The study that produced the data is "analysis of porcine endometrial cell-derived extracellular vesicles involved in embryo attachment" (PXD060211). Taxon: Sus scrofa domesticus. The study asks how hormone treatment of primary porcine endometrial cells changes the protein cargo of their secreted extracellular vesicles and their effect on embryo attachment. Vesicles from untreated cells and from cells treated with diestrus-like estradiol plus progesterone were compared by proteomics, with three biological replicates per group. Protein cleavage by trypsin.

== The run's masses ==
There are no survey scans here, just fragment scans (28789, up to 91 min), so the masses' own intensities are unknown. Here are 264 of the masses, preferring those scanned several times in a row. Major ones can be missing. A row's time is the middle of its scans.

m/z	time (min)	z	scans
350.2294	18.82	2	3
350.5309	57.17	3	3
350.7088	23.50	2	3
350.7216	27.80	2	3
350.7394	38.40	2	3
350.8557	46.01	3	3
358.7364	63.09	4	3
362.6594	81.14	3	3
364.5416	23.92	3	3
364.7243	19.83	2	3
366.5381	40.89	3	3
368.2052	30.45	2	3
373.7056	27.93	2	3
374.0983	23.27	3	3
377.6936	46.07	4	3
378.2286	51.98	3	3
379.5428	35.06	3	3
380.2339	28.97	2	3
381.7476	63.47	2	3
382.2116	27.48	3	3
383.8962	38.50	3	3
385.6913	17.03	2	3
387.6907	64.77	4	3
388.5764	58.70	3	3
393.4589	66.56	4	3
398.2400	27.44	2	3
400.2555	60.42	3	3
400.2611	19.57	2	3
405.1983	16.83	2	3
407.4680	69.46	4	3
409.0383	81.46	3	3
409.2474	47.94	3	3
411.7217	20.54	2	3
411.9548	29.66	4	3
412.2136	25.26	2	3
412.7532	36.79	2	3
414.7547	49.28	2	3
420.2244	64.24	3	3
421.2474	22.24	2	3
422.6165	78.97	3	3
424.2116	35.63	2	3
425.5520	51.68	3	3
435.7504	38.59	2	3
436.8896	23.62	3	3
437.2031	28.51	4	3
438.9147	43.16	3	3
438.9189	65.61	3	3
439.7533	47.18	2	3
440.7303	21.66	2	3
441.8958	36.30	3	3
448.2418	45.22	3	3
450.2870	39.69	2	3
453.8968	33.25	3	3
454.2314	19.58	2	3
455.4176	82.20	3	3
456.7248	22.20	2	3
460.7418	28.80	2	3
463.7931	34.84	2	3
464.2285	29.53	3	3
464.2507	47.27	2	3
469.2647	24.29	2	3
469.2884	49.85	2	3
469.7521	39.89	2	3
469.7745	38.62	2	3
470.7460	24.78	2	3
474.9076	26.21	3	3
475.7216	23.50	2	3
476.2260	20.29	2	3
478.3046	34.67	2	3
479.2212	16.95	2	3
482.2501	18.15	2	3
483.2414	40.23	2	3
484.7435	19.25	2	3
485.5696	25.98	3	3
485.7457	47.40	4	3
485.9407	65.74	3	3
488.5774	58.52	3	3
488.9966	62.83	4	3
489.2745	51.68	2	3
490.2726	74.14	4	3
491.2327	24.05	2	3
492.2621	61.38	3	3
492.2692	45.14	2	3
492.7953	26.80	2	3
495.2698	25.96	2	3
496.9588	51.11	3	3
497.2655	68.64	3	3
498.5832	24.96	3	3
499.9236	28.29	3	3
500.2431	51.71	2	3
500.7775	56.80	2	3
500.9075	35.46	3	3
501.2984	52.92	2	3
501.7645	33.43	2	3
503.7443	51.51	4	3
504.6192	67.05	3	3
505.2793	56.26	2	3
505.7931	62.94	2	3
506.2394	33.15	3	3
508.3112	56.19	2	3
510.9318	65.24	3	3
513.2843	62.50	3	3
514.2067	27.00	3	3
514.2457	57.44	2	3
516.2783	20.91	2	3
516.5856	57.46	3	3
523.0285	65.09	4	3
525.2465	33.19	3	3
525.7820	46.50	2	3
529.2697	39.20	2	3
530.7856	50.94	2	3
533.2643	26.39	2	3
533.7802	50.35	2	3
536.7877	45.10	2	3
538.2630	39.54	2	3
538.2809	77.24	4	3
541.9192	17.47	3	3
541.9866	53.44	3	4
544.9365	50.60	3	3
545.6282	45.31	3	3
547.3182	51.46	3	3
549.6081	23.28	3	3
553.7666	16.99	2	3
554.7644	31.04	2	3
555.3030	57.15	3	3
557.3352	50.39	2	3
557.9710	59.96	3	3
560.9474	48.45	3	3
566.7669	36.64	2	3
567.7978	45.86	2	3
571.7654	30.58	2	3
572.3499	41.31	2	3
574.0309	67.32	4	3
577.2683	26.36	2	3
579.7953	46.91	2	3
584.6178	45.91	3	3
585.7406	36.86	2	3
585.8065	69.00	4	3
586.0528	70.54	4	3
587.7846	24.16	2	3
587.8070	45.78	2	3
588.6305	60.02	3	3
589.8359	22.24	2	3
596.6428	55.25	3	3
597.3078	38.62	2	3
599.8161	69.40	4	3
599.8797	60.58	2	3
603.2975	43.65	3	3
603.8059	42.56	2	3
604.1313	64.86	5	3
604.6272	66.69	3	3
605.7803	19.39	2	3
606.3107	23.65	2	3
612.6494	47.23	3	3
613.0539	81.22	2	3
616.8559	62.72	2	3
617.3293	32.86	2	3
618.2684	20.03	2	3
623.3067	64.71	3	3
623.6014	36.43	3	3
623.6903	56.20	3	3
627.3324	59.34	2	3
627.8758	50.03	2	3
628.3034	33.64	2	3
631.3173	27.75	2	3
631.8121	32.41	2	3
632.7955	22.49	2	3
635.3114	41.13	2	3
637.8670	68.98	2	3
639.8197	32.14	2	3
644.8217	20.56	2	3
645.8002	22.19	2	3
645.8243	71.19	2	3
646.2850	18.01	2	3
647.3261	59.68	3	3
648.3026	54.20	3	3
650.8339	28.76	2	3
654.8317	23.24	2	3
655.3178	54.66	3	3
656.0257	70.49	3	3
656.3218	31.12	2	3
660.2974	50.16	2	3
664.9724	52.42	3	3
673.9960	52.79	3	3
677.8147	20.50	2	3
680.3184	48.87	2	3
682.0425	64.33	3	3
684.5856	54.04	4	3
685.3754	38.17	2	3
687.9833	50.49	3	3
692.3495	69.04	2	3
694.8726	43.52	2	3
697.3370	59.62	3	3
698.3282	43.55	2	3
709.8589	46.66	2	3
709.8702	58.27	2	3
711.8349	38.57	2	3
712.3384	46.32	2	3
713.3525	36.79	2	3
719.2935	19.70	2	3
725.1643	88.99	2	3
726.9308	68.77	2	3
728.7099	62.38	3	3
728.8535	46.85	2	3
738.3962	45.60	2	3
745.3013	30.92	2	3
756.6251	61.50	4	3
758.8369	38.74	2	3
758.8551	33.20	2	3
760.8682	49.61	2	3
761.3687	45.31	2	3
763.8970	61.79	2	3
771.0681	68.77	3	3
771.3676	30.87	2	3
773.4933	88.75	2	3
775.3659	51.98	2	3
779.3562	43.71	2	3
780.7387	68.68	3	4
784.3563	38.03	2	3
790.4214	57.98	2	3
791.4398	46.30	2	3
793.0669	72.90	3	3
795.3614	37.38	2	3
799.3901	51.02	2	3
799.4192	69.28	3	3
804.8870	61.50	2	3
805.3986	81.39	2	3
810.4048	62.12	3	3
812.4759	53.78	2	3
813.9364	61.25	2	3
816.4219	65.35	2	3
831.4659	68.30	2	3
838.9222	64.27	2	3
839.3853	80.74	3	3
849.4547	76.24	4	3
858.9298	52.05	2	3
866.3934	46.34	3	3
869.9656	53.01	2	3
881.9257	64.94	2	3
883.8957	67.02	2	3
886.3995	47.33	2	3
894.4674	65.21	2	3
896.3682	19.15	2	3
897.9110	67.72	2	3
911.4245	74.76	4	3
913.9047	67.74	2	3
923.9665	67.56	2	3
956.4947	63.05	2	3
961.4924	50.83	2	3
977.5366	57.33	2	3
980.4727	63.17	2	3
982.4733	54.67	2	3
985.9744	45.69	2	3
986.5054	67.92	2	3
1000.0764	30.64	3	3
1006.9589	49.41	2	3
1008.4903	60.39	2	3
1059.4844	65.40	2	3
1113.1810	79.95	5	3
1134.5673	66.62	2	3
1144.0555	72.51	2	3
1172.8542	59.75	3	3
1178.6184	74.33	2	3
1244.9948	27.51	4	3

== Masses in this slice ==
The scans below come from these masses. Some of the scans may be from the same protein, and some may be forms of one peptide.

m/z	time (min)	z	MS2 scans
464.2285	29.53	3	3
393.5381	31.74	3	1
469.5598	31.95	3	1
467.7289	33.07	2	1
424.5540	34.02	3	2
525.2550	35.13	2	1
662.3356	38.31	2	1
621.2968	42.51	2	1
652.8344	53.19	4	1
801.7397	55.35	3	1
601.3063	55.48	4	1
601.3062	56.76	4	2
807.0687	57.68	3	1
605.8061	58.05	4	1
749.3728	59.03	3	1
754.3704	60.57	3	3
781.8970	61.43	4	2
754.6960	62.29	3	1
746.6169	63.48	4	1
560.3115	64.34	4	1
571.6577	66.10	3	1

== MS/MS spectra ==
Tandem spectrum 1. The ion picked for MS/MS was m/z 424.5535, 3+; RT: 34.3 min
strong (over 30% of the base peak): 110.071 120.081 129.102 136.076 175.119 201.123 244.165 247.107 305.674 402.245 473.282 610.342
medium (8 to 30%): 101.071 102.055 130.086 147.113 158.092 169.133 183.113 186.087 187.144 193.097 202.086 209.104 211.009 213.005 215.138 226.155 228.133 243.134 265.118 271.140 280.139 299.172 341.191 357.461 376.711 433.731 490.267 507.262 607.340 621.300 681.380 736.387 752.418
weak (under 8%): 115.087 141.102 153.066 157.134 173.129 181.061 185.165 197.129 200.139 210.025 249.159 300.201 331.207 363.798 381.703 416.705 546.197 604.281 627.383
What it could be: {"EYLNAAHAAGVR": "99%"}
Assigned peaks: 102.06 [a1], 110.07 [immonium H], 136.08 [immonium Y], 158.09 [y1-NH3], 175.12 [y1], 186.09 [internal NA], 200.14 [internal LN-CO], 209.10 [internal AH], 228.13 [internal LN], 265.12 [a2], 280.14 [internal AAH], 299.17 [internal LNA], 305.67 [y6++], 331.21 [y3], 341.19 [y7++], 376.71 [y8++], 402.25 [y4], 433.73 [y9++], 473.28 [y5], 490.27 [y10++], 610.34 [y6], 681.38 [y7], 752.42 [y8]

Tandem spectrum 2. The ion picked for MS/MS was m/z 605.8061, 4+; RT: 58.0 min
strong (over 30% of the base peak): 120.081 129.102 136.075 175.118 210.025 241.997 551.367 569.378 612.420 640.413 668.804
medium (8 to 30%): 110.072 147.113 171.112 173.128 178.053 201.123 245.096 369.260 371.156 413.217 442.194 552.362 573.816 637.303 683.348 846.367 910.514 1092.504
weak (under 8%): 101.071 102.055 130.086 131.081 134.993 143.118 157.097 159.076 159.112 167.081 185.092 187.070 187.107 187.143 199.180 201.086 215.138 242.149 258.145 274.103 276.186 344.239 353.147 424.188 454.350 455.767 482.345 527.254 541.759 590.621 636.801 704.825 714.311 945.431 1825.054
What it could be: {"RVIISAPSADAPM(ox)FVMGMNHEK at M+3": "98%"}
Assigned peaks: 102.06 [immonium E], 110.07 [immonium H], 120.08 [b2-NH3++], 129.10 [y1-H2O], 130.09 [y1-NH3], 147.11 [y1], 258.15 [y2-H2O], 274.10 [internal SAD], 276.19 [b5-H2O++], 369.26 [b3], 371.16 [internal PSAD], 413.22 [y3], 442.19 [internal PSADA], 454.35 [a4], 482.35 [b4], 527.25 [y4], 551.37 [b5-H2O], 569.38 [b5], 612.42 [a6], 636.80 [y11-CH4SO++], 637.30 [y11-CH4SO++ M+1], 640.41 [b6], 668.80 [y11++], 846.37 [y7], 945.43 [y8], 1092.50 [y9]

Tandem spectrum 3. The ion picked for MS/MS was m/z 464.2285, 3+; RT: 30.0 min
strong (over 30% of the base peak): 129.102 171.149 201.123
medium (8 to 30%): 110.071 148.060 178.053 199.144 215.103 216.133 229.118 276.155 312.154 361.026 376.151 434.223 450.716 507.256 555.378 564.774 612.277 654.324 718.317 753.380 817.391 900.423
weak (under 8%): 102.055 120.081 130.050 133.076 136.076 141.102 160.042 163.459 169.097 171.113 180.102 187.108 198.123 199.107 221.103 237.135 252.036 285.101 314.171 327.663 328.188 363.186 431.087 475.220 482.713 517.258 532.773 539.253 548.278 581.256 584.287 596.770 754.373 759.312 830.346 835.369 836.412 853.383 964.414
What it could be: {"VVDLM(ox)VHM(ox)ASKE": "99%"}
Assigned peaks: 102.06 [immonium E], 110.07 [immonium H], 130.05 [y1-H2O], 148.06 [y1], 171.15 [a2], 199.14 [b2], 276.16 [y2], 314.17 [b3], 328.19 [internal VDL], 363.19 [y3], 376.15 [internal DLM(ox)], 434.22 [y4], 450.72 [y8-CH4SO++], 475.22 [internal VDLM(ox)], 482.71 [y8++], 507.26 [y9-CH4SO++], 517.26 [y5-CH4SO], 539.25 [y9++], 564.77 [y10-CH4SO++], 581.26 [y5], 596.77 [y10++], 718.32 [y6], 817.39 [y7], 900.42 [y8-CH4SO], 964.41 [y8]

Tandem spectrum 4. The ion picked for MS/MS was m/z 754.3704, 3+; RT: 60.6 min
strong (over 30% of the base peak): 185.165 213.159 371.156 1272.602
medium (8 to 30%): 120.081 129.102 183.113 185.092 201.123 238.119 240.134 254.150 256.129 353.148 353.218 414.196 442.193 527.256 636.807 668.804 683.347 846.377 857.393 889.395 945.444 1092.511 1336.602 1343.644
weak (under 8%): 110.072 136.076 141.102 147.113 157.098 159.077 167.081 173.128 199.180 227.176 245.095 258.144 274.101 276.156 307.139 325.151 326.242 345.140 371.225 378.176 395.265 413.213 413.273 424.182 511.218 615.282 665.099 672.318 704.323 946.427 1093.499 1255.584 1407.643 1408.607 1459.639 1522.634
What it could be: {"VIISAPSADAPM(ox)FVMGMNHEK": "90%"}
Assigned peaks: 110.07 [immonium H], 120.08 [immonium F], 129.10 [y1-H2O], 147.11 [y1], 157.10 [internal PS-CO], 159.08 [internal SA], 167.08 [internal PS-H2O], 173.13 [internal IS-CO], 183.11 [internal IS-H2O], 185.09 [internal PS], 185.17 [a2], 199.18 [internal II-CO], 201.12 [internal IS], 213.16 [b2], 227.18 [internal II], 238.12 [internal SAP-H2O], 245.10 [internal PM(ox)], 256.13 [internal SAP], 258.14 [y2-H2O], 276.16 [y2], 326.24 [b3], 345.14 [internal SADA], 371.16 [internal PSAD], 395.27 [b4-H2O], 413.21 [y3], 413.27 [b4], 442.19 [internal PSADA], 527.26 [y4], 668.80 [y11++], 672.32 [y12-CH4SO++], 704.32 [y12++], 857.39 [y16-CH4SO++], 889.40 [y16++], 945.44 [y8], 1092.51 [y9], 1336.60 [y11], 1407.64 [y12], 1522.63 [y13]

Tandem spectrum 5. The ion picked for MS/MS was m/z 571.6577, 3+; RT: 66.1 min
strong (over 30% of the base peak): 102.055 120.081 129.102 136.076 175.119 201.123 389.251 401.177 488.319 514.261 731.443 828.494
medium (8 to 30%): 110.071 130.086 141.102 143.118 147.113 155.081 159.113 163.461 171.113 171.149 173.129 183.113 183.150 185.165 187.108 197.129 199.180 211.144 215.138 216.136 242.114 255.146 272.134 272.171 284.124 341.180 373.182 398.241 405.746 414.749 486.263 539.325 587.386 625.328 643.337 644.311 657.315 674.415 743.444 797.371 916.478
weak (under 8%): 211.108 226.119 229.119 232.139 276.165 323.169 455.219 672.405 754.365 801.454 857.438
What it could be: {"IGTSGGIGLEPGSVVITR": "99%"}
Assigned peaks: 102.06 [immonium E], 143.12 [a2], 171.11 [b2], 175.12 [y1], 242.11 [internal PGS], 276.17 [y2], 284.12 [internal EPG], 341.18 [b4-H2O], 389.25 [y3], 405.75 [y8-H2O++], 414.75 [y8++], 455.22 [b6-H2O], 488.32 [y4], 587.39 [y5], 625.33 [b8-H2O], 643.34 [b8], 674.42 [y6], 731.44 [y7], 828.49 [y8]

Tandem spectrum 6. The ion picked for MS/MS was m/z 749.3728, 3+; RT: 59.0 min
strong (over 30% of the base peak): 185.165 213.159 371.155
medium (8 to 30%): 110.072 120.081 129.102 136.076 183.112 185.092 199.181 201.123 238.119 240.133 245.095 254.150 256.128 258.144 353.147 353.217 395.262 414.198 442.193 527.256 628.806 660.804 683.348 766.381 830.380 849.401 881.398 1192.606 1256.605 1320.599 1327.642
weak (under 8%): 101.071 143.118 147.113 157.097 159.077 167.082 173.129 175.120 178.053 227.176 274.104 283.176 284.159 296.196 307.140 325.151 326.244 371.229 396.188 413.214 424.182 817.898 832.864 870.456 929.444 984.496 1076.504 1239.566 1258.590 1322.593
What it could be: {"VIISAPSADAPMFVMGMNHEK at M+1": "90%"}
Assigned peaks: 110.07 [immonium H], 120.08 [immonium F], 129.10 [y1-H2O], 147.11 [y1], 185.17 [a2], 213.16 [b2], 238.12 [internal SAP-H2O], 256.13 [internal SAP], 258.14 [y2-H2O], 274.10 [internal SAD], 326.24 [b3], 371.16 [internal PSAD], 395.26 [b4-H2O], 396.19 [y3-NH3], 413.21 [y3], 442.19 [internal PSADA], 527.26 [y4], 660.80 [y11++], 832.86 [y15++], 881.40 [y16++], 1320.60 [y11]

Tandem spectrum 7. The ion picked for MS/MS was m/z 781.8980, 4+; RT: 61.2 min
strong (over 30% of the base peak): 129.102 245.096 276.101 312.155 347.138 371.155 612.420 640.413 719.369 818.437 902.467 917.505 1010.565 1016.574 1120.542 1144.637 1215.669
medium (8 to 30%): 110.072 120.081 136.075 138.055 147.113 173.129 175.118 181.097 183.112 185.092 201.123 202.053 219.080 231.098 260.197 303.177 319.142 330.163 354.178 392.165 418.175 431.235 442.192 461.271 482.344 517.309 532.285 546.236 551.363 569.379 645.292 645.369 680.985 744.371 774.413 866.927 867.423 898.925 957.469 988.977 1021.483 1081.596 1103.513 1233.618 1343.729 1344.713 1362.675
What it could be: {"RVIISAPSADAPMFVMGMNHEKYDNSLK at M+3": "85%", "RVIISAPSADAPMFVMGMN(deam)HEKYDNSLK at M+2": "5%"}
The 1 Da shift has two readings: isotope or deamidation.
Assigned peaks (first sequence): 110.07 [immonium H], 120.08 [b2-NH3++], 129.10 [y1-H2O], 136.08 [immonium Y], 147.11 [y1], 260.20 [y2], 371.16 [internal PSAD], 442.19 [internal PSADA], 461.27 [y4], 482.34 [b4], 551.36 [b5-H2O], 569.38 [b5], 612.42 [a6], 640.41 [b6], 680.99 [y17+++], 1010.57 [b10], 1081.60 [b11]

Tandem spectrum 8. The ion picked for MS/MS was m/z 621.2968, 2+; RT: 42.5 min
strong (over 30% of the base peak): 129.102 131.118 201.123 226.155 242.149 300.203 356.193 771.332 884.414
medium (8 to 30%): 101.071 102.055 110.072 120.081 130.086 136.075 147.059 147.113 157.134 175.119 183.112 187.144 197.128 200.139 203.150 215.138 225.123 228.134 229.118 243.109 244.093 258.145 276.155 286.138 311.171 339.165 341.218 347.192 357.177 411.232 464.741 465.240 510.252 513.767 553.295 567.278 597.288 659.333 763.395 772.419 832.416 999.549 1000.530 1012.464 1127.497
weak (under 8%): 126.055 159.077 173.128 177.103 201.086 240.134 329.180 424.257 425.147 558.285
What it could be: {"LDGALC[+71.0371]SYAEK at M+1": "90%"}
Assigned peaks: 102.06 [immonium E], 129.10 [y1-H2O], 130.09 [y1-NH3], 136.08 [immonium Y], 147.11 [y1], 201.12 [a2], 229.12 [b2], 242.15 [internal GAL], 244.09 [internal DGA], 258.15 [a3], 276.16 [y2], 286.14 [b3], 329.18 [y3-H2O], 339.17 [b4-H2O], 347.19 [y3], 357.18 [b4], 425.15 [internal C[+71.0371]SY], 510.25 [y4], 597.29 [y5], 771.33 [y6], 884.41 [y7], 1012.46 [y9], 1127.50 [y10]

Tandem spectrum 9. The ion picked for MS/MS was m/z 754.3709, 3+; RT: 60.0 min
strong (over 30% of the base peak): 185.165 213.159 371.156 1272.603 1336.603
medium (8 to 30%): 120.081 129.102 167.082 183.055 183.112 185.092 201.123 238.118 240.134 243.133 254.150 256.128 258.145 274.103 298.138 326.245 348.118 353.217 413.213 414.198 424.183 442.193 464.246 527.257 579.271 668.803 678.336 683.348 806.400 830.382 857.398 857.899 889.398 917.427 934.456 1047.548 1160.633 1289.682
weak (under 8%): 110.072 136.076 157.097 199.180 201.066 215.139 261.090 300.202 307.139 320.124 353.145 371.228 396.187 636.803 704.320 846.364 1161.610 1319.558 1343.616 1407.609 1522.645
Same precursor as scan 4. Recurring here: that scan's b3, y3, y4, y11, y11++, y12++, y13 and y16++.
What it could be: {"VIISAPSADAPM(ox)FVMGMNHEK": "80%", "VIISAPSADAPMFVM(ox)GMNHEK": "10%"}
Same sequence; the site is what is uncertain.
Assigned peaks (first sequence): 110.07 [immonium H], 120.08 [immonium F], 129.10 [y1-H2O], 185.17 [a2], 213.16 [b2], 238.12 [internal SAP-H2O], 256.13 [internal SAP], 258.15 [y2-H2O], 274.10 [internal SAD], 326.25 [b3], 371.16 [internal PSAD], 396.19 [y3-NH3], 413.21 [y3], 442.19 [internal PSADA], 527.26 [y4], 636.80 [y11-CH4SO++], 668.80 [y11++], 704.32 [y12++], 846.36 [y7], 857.40 [y16-CH4SO++], 857.90 [y16-CH4SO++ M+1], 889.40 [y16++], 1319.56 [y11-NH3], 1336.60 [y11], 1407.61 [y12], 1522.65 [y13]

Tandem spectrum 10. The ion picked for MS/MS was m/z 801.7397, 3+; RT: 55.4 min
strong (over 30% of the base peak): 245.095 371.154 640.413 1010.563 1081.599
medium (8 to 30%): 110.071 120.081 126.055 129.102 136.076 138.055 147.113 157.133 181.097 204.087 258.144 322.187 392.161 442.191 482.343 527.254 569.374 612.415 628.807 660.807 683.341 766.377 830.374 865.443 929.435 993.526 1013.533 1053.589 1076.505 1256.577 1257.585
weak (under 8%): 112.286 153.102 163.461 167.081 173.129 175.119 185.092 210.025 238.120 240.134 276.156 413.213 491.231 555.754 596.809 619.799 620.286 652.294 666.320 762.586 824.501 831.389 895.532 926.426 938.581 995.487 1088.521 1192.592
What it could be: {"RVIISAPSADAPMFVMGMNHEK at M+2": "99%"}
Assigned peaks: 110.07 [immonium H], 120.08 [b2-NH3++], 129.10 [y1-H2O], 147.11 [y1], 167.08 [internal PS-H2O], 185.09 [internal PS], 258.14 [y2-H2O], 276.16 [y2], 371.15 [internal PSAD], 413.21 [y3], 442.19 [internal PSADA], 482.34 [b4], 527.25 [y4], 569.37 [b5], 612.42 [a6], 640.41 [b6], 652.29 [y11-NH3++], 660.81 [y11++], 824.50 [b8], 895.53 [b9], 993.53 [b10-NH3], 1010.56 [b10], 1081.60 [b11]

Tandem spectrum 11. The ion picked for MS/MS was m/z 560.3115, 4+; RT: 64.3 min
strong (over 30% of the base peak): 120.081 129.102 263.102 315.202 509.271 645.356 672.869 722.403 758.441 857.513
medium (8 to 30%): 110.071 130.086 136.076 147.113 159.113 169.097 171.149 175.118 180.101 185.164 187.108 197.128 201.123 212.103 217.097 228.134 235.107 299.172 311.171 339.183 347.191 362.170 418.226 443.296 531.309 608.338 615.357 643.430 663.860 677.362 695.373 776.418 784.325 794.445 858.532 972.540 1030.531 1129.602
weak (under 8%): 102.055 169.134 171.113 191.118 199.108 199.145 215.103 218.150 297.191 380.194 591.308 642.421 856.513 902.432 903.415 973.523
What it could be: {"VPTPNVSVVDLTC[+71.0371]RLEKPAK at M+1": "90%"}
Assigned peaks: 102.06 [immonium E], 129.10 [y1-H2O], 130.09 [y1-NH3], 147.11 [y1], 169.13 [a2], 197.13 [b2], 201.12 [y2-NH3], 218.15 [y2], 297.19 [y3-H2O], 311.17 [internal PNV], 315.20 [y3], 443.30 [y4], 509.27 [b5], 591.31 [b6-NH3], 608.34 [b6], 615.36 [y10++], 663.86 [y11-H2O++], 672.87 [y11++], 677.36 [b7-H2O], 695.37 [b7], 722.40 [y12++], 794.45 [b8]

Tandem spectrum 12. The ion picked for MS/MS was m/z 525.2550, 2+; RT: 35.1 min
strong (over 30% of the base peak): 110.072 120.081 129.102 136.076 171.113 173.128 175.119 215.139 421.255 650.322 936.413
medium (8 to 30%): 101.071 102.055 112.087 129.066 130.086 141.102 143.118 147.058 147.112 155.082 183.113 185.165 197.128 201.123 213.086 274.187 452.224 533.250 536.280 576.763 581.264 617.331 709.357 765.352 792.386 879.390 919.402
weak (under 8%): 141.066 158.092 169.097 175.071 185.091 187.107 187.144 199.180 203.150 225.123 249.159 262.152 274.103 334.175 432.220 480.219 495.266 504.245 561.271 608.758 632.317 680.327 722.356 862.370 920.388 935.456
What it could be: {"LGNDNDFVR": "99%"}
Assigned peaks: 112.09 [immonium R-NH3], 120.08 [immonium F], 143.12 [a2], 158.09 [y1-NH3], 171.11 [b2], 175.12 [y1], 274.19 [y2], 421.26 [y3], 536.28 [y4], 632.32 [y5-H2O], 650.32 [y5], 765.35 [y6], 862.37 [y7-NH3], 879.39 [y7], 936.41 [y8]

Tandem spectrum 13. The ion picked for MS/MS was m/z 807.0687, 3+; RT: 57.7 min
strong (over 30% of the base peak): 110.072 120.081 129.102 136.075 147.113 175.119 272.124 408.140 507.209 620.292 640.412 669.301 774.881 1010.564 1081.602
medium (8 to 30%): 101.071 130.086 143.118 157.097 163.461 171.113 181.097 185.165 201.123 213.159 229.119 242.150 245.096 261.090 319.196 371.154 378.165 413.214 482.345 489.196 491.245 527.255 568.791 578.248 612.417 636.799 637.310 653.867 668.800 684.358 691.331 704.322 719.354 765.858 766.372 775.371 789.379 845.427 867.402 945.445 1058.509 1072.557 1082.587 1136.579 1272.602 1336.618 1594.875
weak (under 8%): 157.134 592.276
What it could be: {"RVIISAPSADAPM(ox)FVMGMNHEK at M+2": "50%", "RVIISAPSADAPMFVM(ox)GMNHEK at M+2": "25%", "RVIISAPSADAPMFVMGM(ox)NHEK at M+2": "10%"}
Same sequence; the site is what is uncertain.
Assigned peaks (first sequence): 110.07 [immonium H], 120.08 [b2-NH3++], 129.10 [y1-H2O], 130.09 [y1-NH3], 147.11 [y1], 371.15 [internal PSAD], 413.21 [y3], 482.35 [b4], 527.26 [y4], 612.42 [a6], 636.80 [y11-CH4SO++], 640.41 [b6], 668.80 [y11++], 669.30 [y11++ M+1], 704.32 [y12++], 1010.56 [b10], 1081.60 [b11]

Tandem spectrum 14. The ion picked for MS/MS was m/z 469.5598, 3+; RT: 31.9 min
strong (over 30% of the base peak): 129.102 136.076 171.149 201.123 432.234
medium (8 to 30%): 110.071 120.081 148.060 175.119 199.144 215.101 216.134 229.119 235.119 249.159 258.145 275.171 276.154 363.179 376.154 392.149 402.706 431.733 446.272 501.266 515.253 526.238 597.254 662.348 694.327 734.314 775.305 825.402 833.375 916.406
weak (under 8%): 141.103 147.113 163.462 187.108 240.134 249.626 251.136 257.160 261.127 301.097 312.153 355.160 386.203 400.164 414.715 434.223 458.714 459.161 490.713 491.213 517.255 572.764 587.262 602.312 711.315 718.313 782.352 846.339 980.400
Compared with scan 3, the neutral mass is about 15.99 Da heavier. Recurring here: scan 3's b2, y1, y2 and y4. Moved by the same mass, divided by the ion's charge: scan 3's y5 to 597.25, y6 to 734.31, y7 to 833.38, y8 to 980.40, y8++ to 490.71.
What it could be: {"VVDLM(ox)VHM(diox)ASKE": "90%"}
Assigned peaks: 110.07 [immonium H], 148.06 [y1], 171.15 [a2], 199.14 [b2], 258.15 [y2-H2O], 276.15 [y2], 376.15 [internal DLM(ox)], 400.16 [internal VHM(diox)], 434.22 [y4], 458.71 [y8-CH4SO++], 490.71 [y8++], 597.25 [y5], 734.31 [y6], 833.38 [y7], 980.40 [y8]

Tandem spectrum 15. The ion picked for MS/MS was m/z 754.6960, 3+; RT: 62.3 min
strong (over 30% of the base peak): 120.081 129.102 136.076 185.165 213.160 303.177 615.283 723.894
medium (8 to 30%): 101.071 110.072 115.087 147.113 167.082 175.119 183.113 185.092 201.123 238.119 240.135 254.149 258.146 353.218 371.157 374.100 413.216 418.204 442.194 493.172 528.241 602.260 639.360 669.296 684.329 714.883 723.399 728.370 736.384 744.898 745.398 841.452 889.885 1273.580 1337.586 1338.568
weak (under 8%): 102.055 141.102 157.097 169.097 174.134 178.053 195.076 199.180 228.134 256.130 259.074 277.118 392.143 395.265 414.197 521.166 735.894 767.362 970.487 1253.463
Against scan 4, the neutral mass is about 0.98 Da heavier. The peaks in common include scan 4's b2, y1 and y3. Shifted by that mass, divided by the ion's charge: that scan's y4 to 528.24, y11 to 1337.59, y11++ to 669.30, y16++ to 889.89.
What it could be: {"VIISAPSADAPMFVM(ox)GMN(deam)HEK": "50%", "VIISAPSADAPM(ox)FVMGMN(deam)HEK": "15%", "VIISAPSADAPMFVMGM(ox)N(deam)HEK": "10%"}
Same sequence; the site is what is uncertain.
Assigned peaks (first sequence): 102.06 [immonium E], 110.07 [immonium H], 120.08 [immonium F], 129.10 [y1-H2O], 147.11 [y1], 185.17 [a2], 213.16 [b2], 238.12 [internal SAP-H2O], 256.13 [internal SAP], 258.15 [y2-H2O], 371.16 [internal PSAD], 395.27 [b4-H2O], 413.22 [y3], 442.19 [internal PSADA], 528.24 [y4], 669.30 [y11++], 889.89 [y16++], 1273.58 [y11-CH4SO], 1337.59 [y11]

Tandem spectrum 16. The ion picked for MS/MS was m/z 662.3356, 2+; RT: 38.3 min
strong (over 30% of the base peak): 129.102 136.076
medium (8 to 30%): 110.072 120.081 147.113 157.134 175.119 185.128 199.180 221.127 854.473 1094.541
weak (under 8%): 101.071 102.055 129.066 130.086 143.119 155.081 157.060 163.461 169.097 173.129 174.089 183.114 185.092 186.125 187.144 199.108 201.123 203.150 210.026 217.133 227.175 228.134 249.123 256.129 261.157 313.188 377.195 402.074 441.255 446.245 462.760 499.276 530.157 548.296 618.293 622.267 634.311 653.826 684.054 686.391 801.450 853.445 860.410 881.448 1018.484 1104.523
What it could be: no reliable match

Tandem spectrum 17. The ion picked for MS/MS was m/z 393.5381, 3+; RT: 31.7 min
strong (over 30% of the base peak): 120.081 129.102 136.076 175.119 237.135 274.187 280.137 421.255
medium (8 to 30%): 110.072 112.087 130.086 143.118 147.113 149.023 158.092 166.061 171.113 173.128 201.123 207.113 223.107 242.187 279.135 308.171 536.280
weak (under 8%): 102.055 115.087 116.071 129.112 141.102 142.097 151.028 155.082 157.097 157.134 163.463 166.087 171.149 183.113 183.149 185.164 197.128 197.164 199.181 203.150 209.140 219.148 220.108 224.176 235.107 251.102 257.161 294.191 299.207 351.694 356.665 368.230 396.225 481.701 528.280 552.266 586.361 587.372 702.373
What it could be: {"KLGNDNDFVR at M+1": "99%"}
Assigned peaks: 112.09 [immonium R-NH3], 120.08 [immonium F], 129.11 [immonium R], 141.10 [b3-H2O++], 158.09 [y1-NH3], 175.12 [y1], 224.18 [b2-H2O], 242.19 [b2], 257.16 [y2-NH3], 274.19 [y2], 299.21 [b3], 396.23 [b4-NH3], 421.26 [y3], 528.28 [b5], 536.28 [y4]

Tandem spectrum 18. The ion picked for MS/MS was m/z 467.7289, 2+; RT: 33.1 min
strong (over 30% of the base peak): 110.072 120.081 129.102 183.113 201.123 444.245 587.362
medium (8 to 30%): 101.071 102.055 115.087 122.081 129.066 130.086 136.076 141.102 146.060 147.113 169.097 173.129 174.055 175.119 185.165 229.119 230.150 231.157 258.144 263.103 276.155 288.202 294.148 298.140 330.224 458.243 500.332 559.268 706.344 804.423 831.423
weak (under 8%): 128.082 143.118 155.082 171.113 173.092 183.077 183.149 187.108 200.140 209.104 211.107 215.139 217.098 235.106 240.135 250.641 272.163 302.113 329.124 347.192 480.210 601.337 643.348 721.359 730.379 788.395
What it could be: {"EVFDPAEK": "99%"}
Assigned peaks: 102.06 [a1], 120.08 [immonium F], 129.10 [y1-H2O], 130.09 [y1-NH3], 141.10 [internal PA-CO], 147.11 [y1], 169.10 [internal PA], 201.12 [a2], 211.11 [b2-H2O], 229.12 [b2], 235.11 [internal FD-CO], 258.14 [y2-H2O], 263.10 [internal FD], 276.16 [y2], 298.14 [internal PAE], 347.19 [y3], 444.25 [y4], 559.27 [y5], 706.34 [y6]

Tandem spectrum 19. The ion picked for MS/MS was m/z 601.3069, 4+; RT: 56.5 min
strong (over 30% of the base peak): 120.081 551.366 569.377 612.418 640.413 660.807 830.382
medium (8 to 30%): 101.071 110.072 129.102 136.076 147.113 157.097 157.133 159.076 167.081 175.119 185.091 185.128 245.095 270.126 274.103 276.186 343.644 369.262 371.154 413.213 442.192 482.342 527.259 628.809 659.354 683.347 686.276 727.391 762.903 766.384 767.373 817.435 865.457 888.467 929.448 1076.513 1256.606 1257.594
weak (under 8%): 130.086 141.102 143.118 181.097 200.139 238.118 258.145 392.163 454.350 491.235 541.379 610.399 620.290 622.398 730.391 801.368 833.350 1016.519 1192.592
What it could be: {"RVIISAPSADAPMFVMGMNHEK at M+1": "90%"}
Assigned peaks: 110.07 [immonium H], 120.08 [b2-NH3++], 129.10 [y1-H2O], 130.09 [y1-NH3], 147.11 [y1], 258.15 [y2-H2O], 274.10 [internal SAD], 276.19 [b5-H2O++], 369.26 [b3], 371.15 [internal PSAD], 413.21 [y3], 442.19 [internal PSADA], 454.35 [a4], 482.34 [b4], 527.26 [y4], 541.38 [a5], 551.37 [b5-H2O], 569.38 [b5], 612.42 [a6], 622.40 [b6-H2O], 640.41 [b6], 660.81 [y11++], 929.45 [b18-NH3++]

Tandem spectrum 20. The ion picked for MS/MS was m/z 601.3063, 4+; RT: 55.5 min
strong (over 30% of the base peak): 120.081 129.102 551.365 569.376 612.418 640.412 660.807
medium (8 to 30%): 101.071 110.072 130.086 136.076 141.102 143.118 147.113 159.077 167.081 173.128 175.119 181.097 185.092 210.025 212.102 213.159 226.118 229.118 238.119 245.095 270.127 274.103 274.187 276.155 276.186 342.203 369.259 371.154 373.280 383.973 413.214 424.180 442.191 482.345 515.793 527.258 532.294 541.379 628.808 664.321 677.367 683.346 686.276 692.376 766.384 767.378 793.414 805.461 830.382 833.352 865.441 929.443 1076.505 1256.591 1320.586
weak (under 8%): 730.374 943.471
What it could be: {"RVIISAPSADAPMFVMGMNHEK at M+1": "90%"}
Assigned peaks: 110.07 [immonium H], 120.08 [b2-NH3++], 129.10 [y1-H2O], 130.09 [y1-NH3], 147.11 [y1], 274.10 [internal SAD], 276.16 [y2], 276.19 [b5-H2O++], 369.26 [b3], 371.15 [internal PSAD], 413.21 [y3], 442.19 [internal PSADA], 482.35 [b4], 527.26 [y4], 532.29 [b11-H2O++], 541.38 [a5], 551.37 [b5-H2O], 569.38 [b5], 612.42 [a6], 640.41 [b6], 1320.59 [y11]

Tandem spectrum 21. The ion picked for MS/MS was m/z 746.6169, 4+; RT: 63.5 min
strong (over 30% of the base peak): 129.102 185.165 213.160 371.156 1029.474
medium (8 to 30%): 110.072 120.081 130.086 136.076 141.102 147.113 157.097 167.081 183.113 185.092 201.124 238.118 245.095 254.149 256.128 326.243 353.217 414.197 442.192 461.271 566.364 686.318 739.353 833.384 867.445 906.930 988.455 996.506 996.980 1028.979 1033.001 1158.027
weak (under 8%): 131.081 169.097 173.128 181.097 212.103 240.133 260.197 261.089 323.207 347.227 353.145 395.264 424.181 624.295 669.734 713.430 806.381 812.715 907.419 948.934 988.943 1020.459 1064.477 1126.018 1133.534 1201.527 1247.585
What it could be: {"VIISAPSADAPM(ox)FVMGMNHEKYDNSLK at M+2": "85%"}
Assigned peaks: 110.07 [immonium H], 120.08 [immonium F], 129.10 [y1-H2O], 130.09 [y1-NH3], 136.08 [immonium Y], 141.10 [internal AP-CO], 147.11 [y1], 157.10 [internal PS-CO], 167.08 [internal PS-H2O], 169.10 [internal AP], 173.13 [internal IS-CO], 183.11 [internal IS-H2O], 185.09 [internal PS], 185.17 [a2], 201.12 [internal IS], 213.16 [b2], 238.12 [internal SAP-H2O], 245.10 [internal PM(ox)], 256.13 [internal SAP], 260.20 [y2], 326.24 [b3], 347.23 [y3], 371.16 [internal PSAD], 395.26 [b4-H2O], 442.19 [internal PSADA], 461.27 [y4], 624.30 [y10++], 686.32 [y17+++], 739.35 [y6], 833.38 [y14++], 867.45 [y7], 906.93 [y15++], 996.51 [y8], 1020.46 [y17-NH3++], 1028.98 [y17++], 1029.47 [y17++ M+1], 1064.48 [y18++], 1247.59 [y10]

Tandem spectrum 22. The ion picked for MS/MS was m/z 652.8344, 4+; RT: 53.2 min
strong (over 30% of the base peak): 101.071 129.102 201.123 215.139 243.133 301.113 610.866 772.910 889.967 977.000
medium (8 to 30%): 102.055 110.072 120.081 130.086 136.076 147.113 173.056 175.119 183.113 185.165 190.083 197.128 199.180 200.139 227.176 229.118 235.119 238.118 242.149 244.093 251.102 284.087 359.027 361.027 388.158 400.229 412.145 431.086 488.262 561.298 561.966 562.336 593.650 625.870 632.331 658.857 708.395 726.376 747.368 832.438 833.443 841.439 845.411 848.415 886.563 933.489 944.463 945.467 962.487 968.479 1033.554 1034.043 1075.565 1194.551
What it could be: {"LEGDQISSPHEVLVEYQQRPQR": "99%"}
Assigned peaks: 101.07 [immonium Q], 102.06 [immonium E], 110.07 [immonium H], 136.08 [immonium Y], 173.06 [internal GD], 175.12 [y1], 183.11 [internal IS-H2O], 201.12 [internal IS], 215.14 [a2], 229.12 [internal EV], 235.12 [internal PH], 242.15 [internal QI], 243.13 [b2], 244.09 [internal DQ], 301.11 [internal GDQ], 400.23 [y3], 488.26 [y7++], 561.30 [y13+++], 593.65 [y14+++], 658.86 [y10++], 708.40 [y11++], 772.91 [y12++], 832.44 [y13-H2O++], 841.44 [y13++], 889.97 [y14++], 933.49 [y15++], 968.48 [y16-NH3++], 977.00 [y16++], 1033.55 [y17++]

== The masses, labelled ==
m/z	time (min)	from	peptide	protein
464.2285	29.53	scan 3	VVDLM(ox)VHM(ox)ASKE	GAPDH
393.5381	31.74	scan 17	KLGNDNDFVR at M+1	UPP1
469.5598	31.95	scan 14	VVDLM(ox)VHM(diox)ASKE	GAPDH
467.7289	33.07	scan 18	EVFDPAEK	CASP6
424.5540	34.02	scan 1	EYLNAAHAAGVR	UPP1
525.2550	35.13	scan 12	LGNDNDFVR	UPP1
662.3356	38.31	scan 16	unknown	-
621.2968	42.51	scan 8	LDGALC[+71.0371]SYAEK at M+1	UPP1
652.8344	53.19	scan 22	LEGDQISSPHEVLVEYQQRPQR	UPP1
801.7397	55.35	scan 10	RVIISAPSADAPMFVMGMNHEK at M+2	a variant or close relative of GAPDH
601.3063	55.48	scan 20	RVIISAPSADAPMFVMGMNHEK at M+1	a variant or close relative of GAPDH
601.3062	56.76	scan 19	RVIISAPSADAPMFVMGMNHEK at M+1	a variant or close relative of GAPDH
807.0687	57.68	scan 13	RVIISAPSADAPM(ox)FVMGMNHEK at M+2 (site uncertain)	a variant or close relative of GAPDH
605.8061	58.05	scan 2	RVIISAPSADAPM(ox)FVMGMNHEK at M+3	a variant or close relative of GAPDH
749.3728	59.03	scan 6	VIISAPSADAPMFVMGMNHEK at M+1	a variant or close relative of GAPDH
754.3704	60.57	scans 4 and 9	VIISAPSADAPM(ox)FVMGMNHEK	a variant or close relative of GAPDH
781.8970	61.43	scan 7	RVIISAPSADAPMFVMGMNHEKYDNSLK at M+3	a variant or close relative of GAPDH
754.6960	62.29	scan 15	VIISAPSADAPMFVM(ox)GMN(deam)HEK (uncertain)	a variant or close relative of GAPDH, if the peptide is right
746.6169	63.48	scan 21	VIISAPSADAPM(ox)FVMGMNHEKYDNSLK at M+2	a variant or close relative of GAPDH
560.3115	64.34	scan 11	VPTPNVSVVDLTC[+71.0371]RLEKPAK at M+1	GAPDH
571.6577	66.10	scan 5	IGTSGGIGLEPGSVVITR	UPP1

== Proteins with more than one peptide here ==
- Scans 1, 5, 8, 12, 17 and 22: 6 peptides of Uridine phosphorylase (UPP1, A0A4X1U3H6). These scans cover residues 10-19, 138-155, 219-229, 233-244 and 275-296 of its 309 residues.
- Scans 2, 3, 4, 6, 7, 9, 10, 11, 13, 14, 19, 20 and 21: 6 peptides of Glyceraldehyde-3-phosphate dehydrogenase (GAPDH, P00355) or of its close relatives. Scan 15 may belong here too.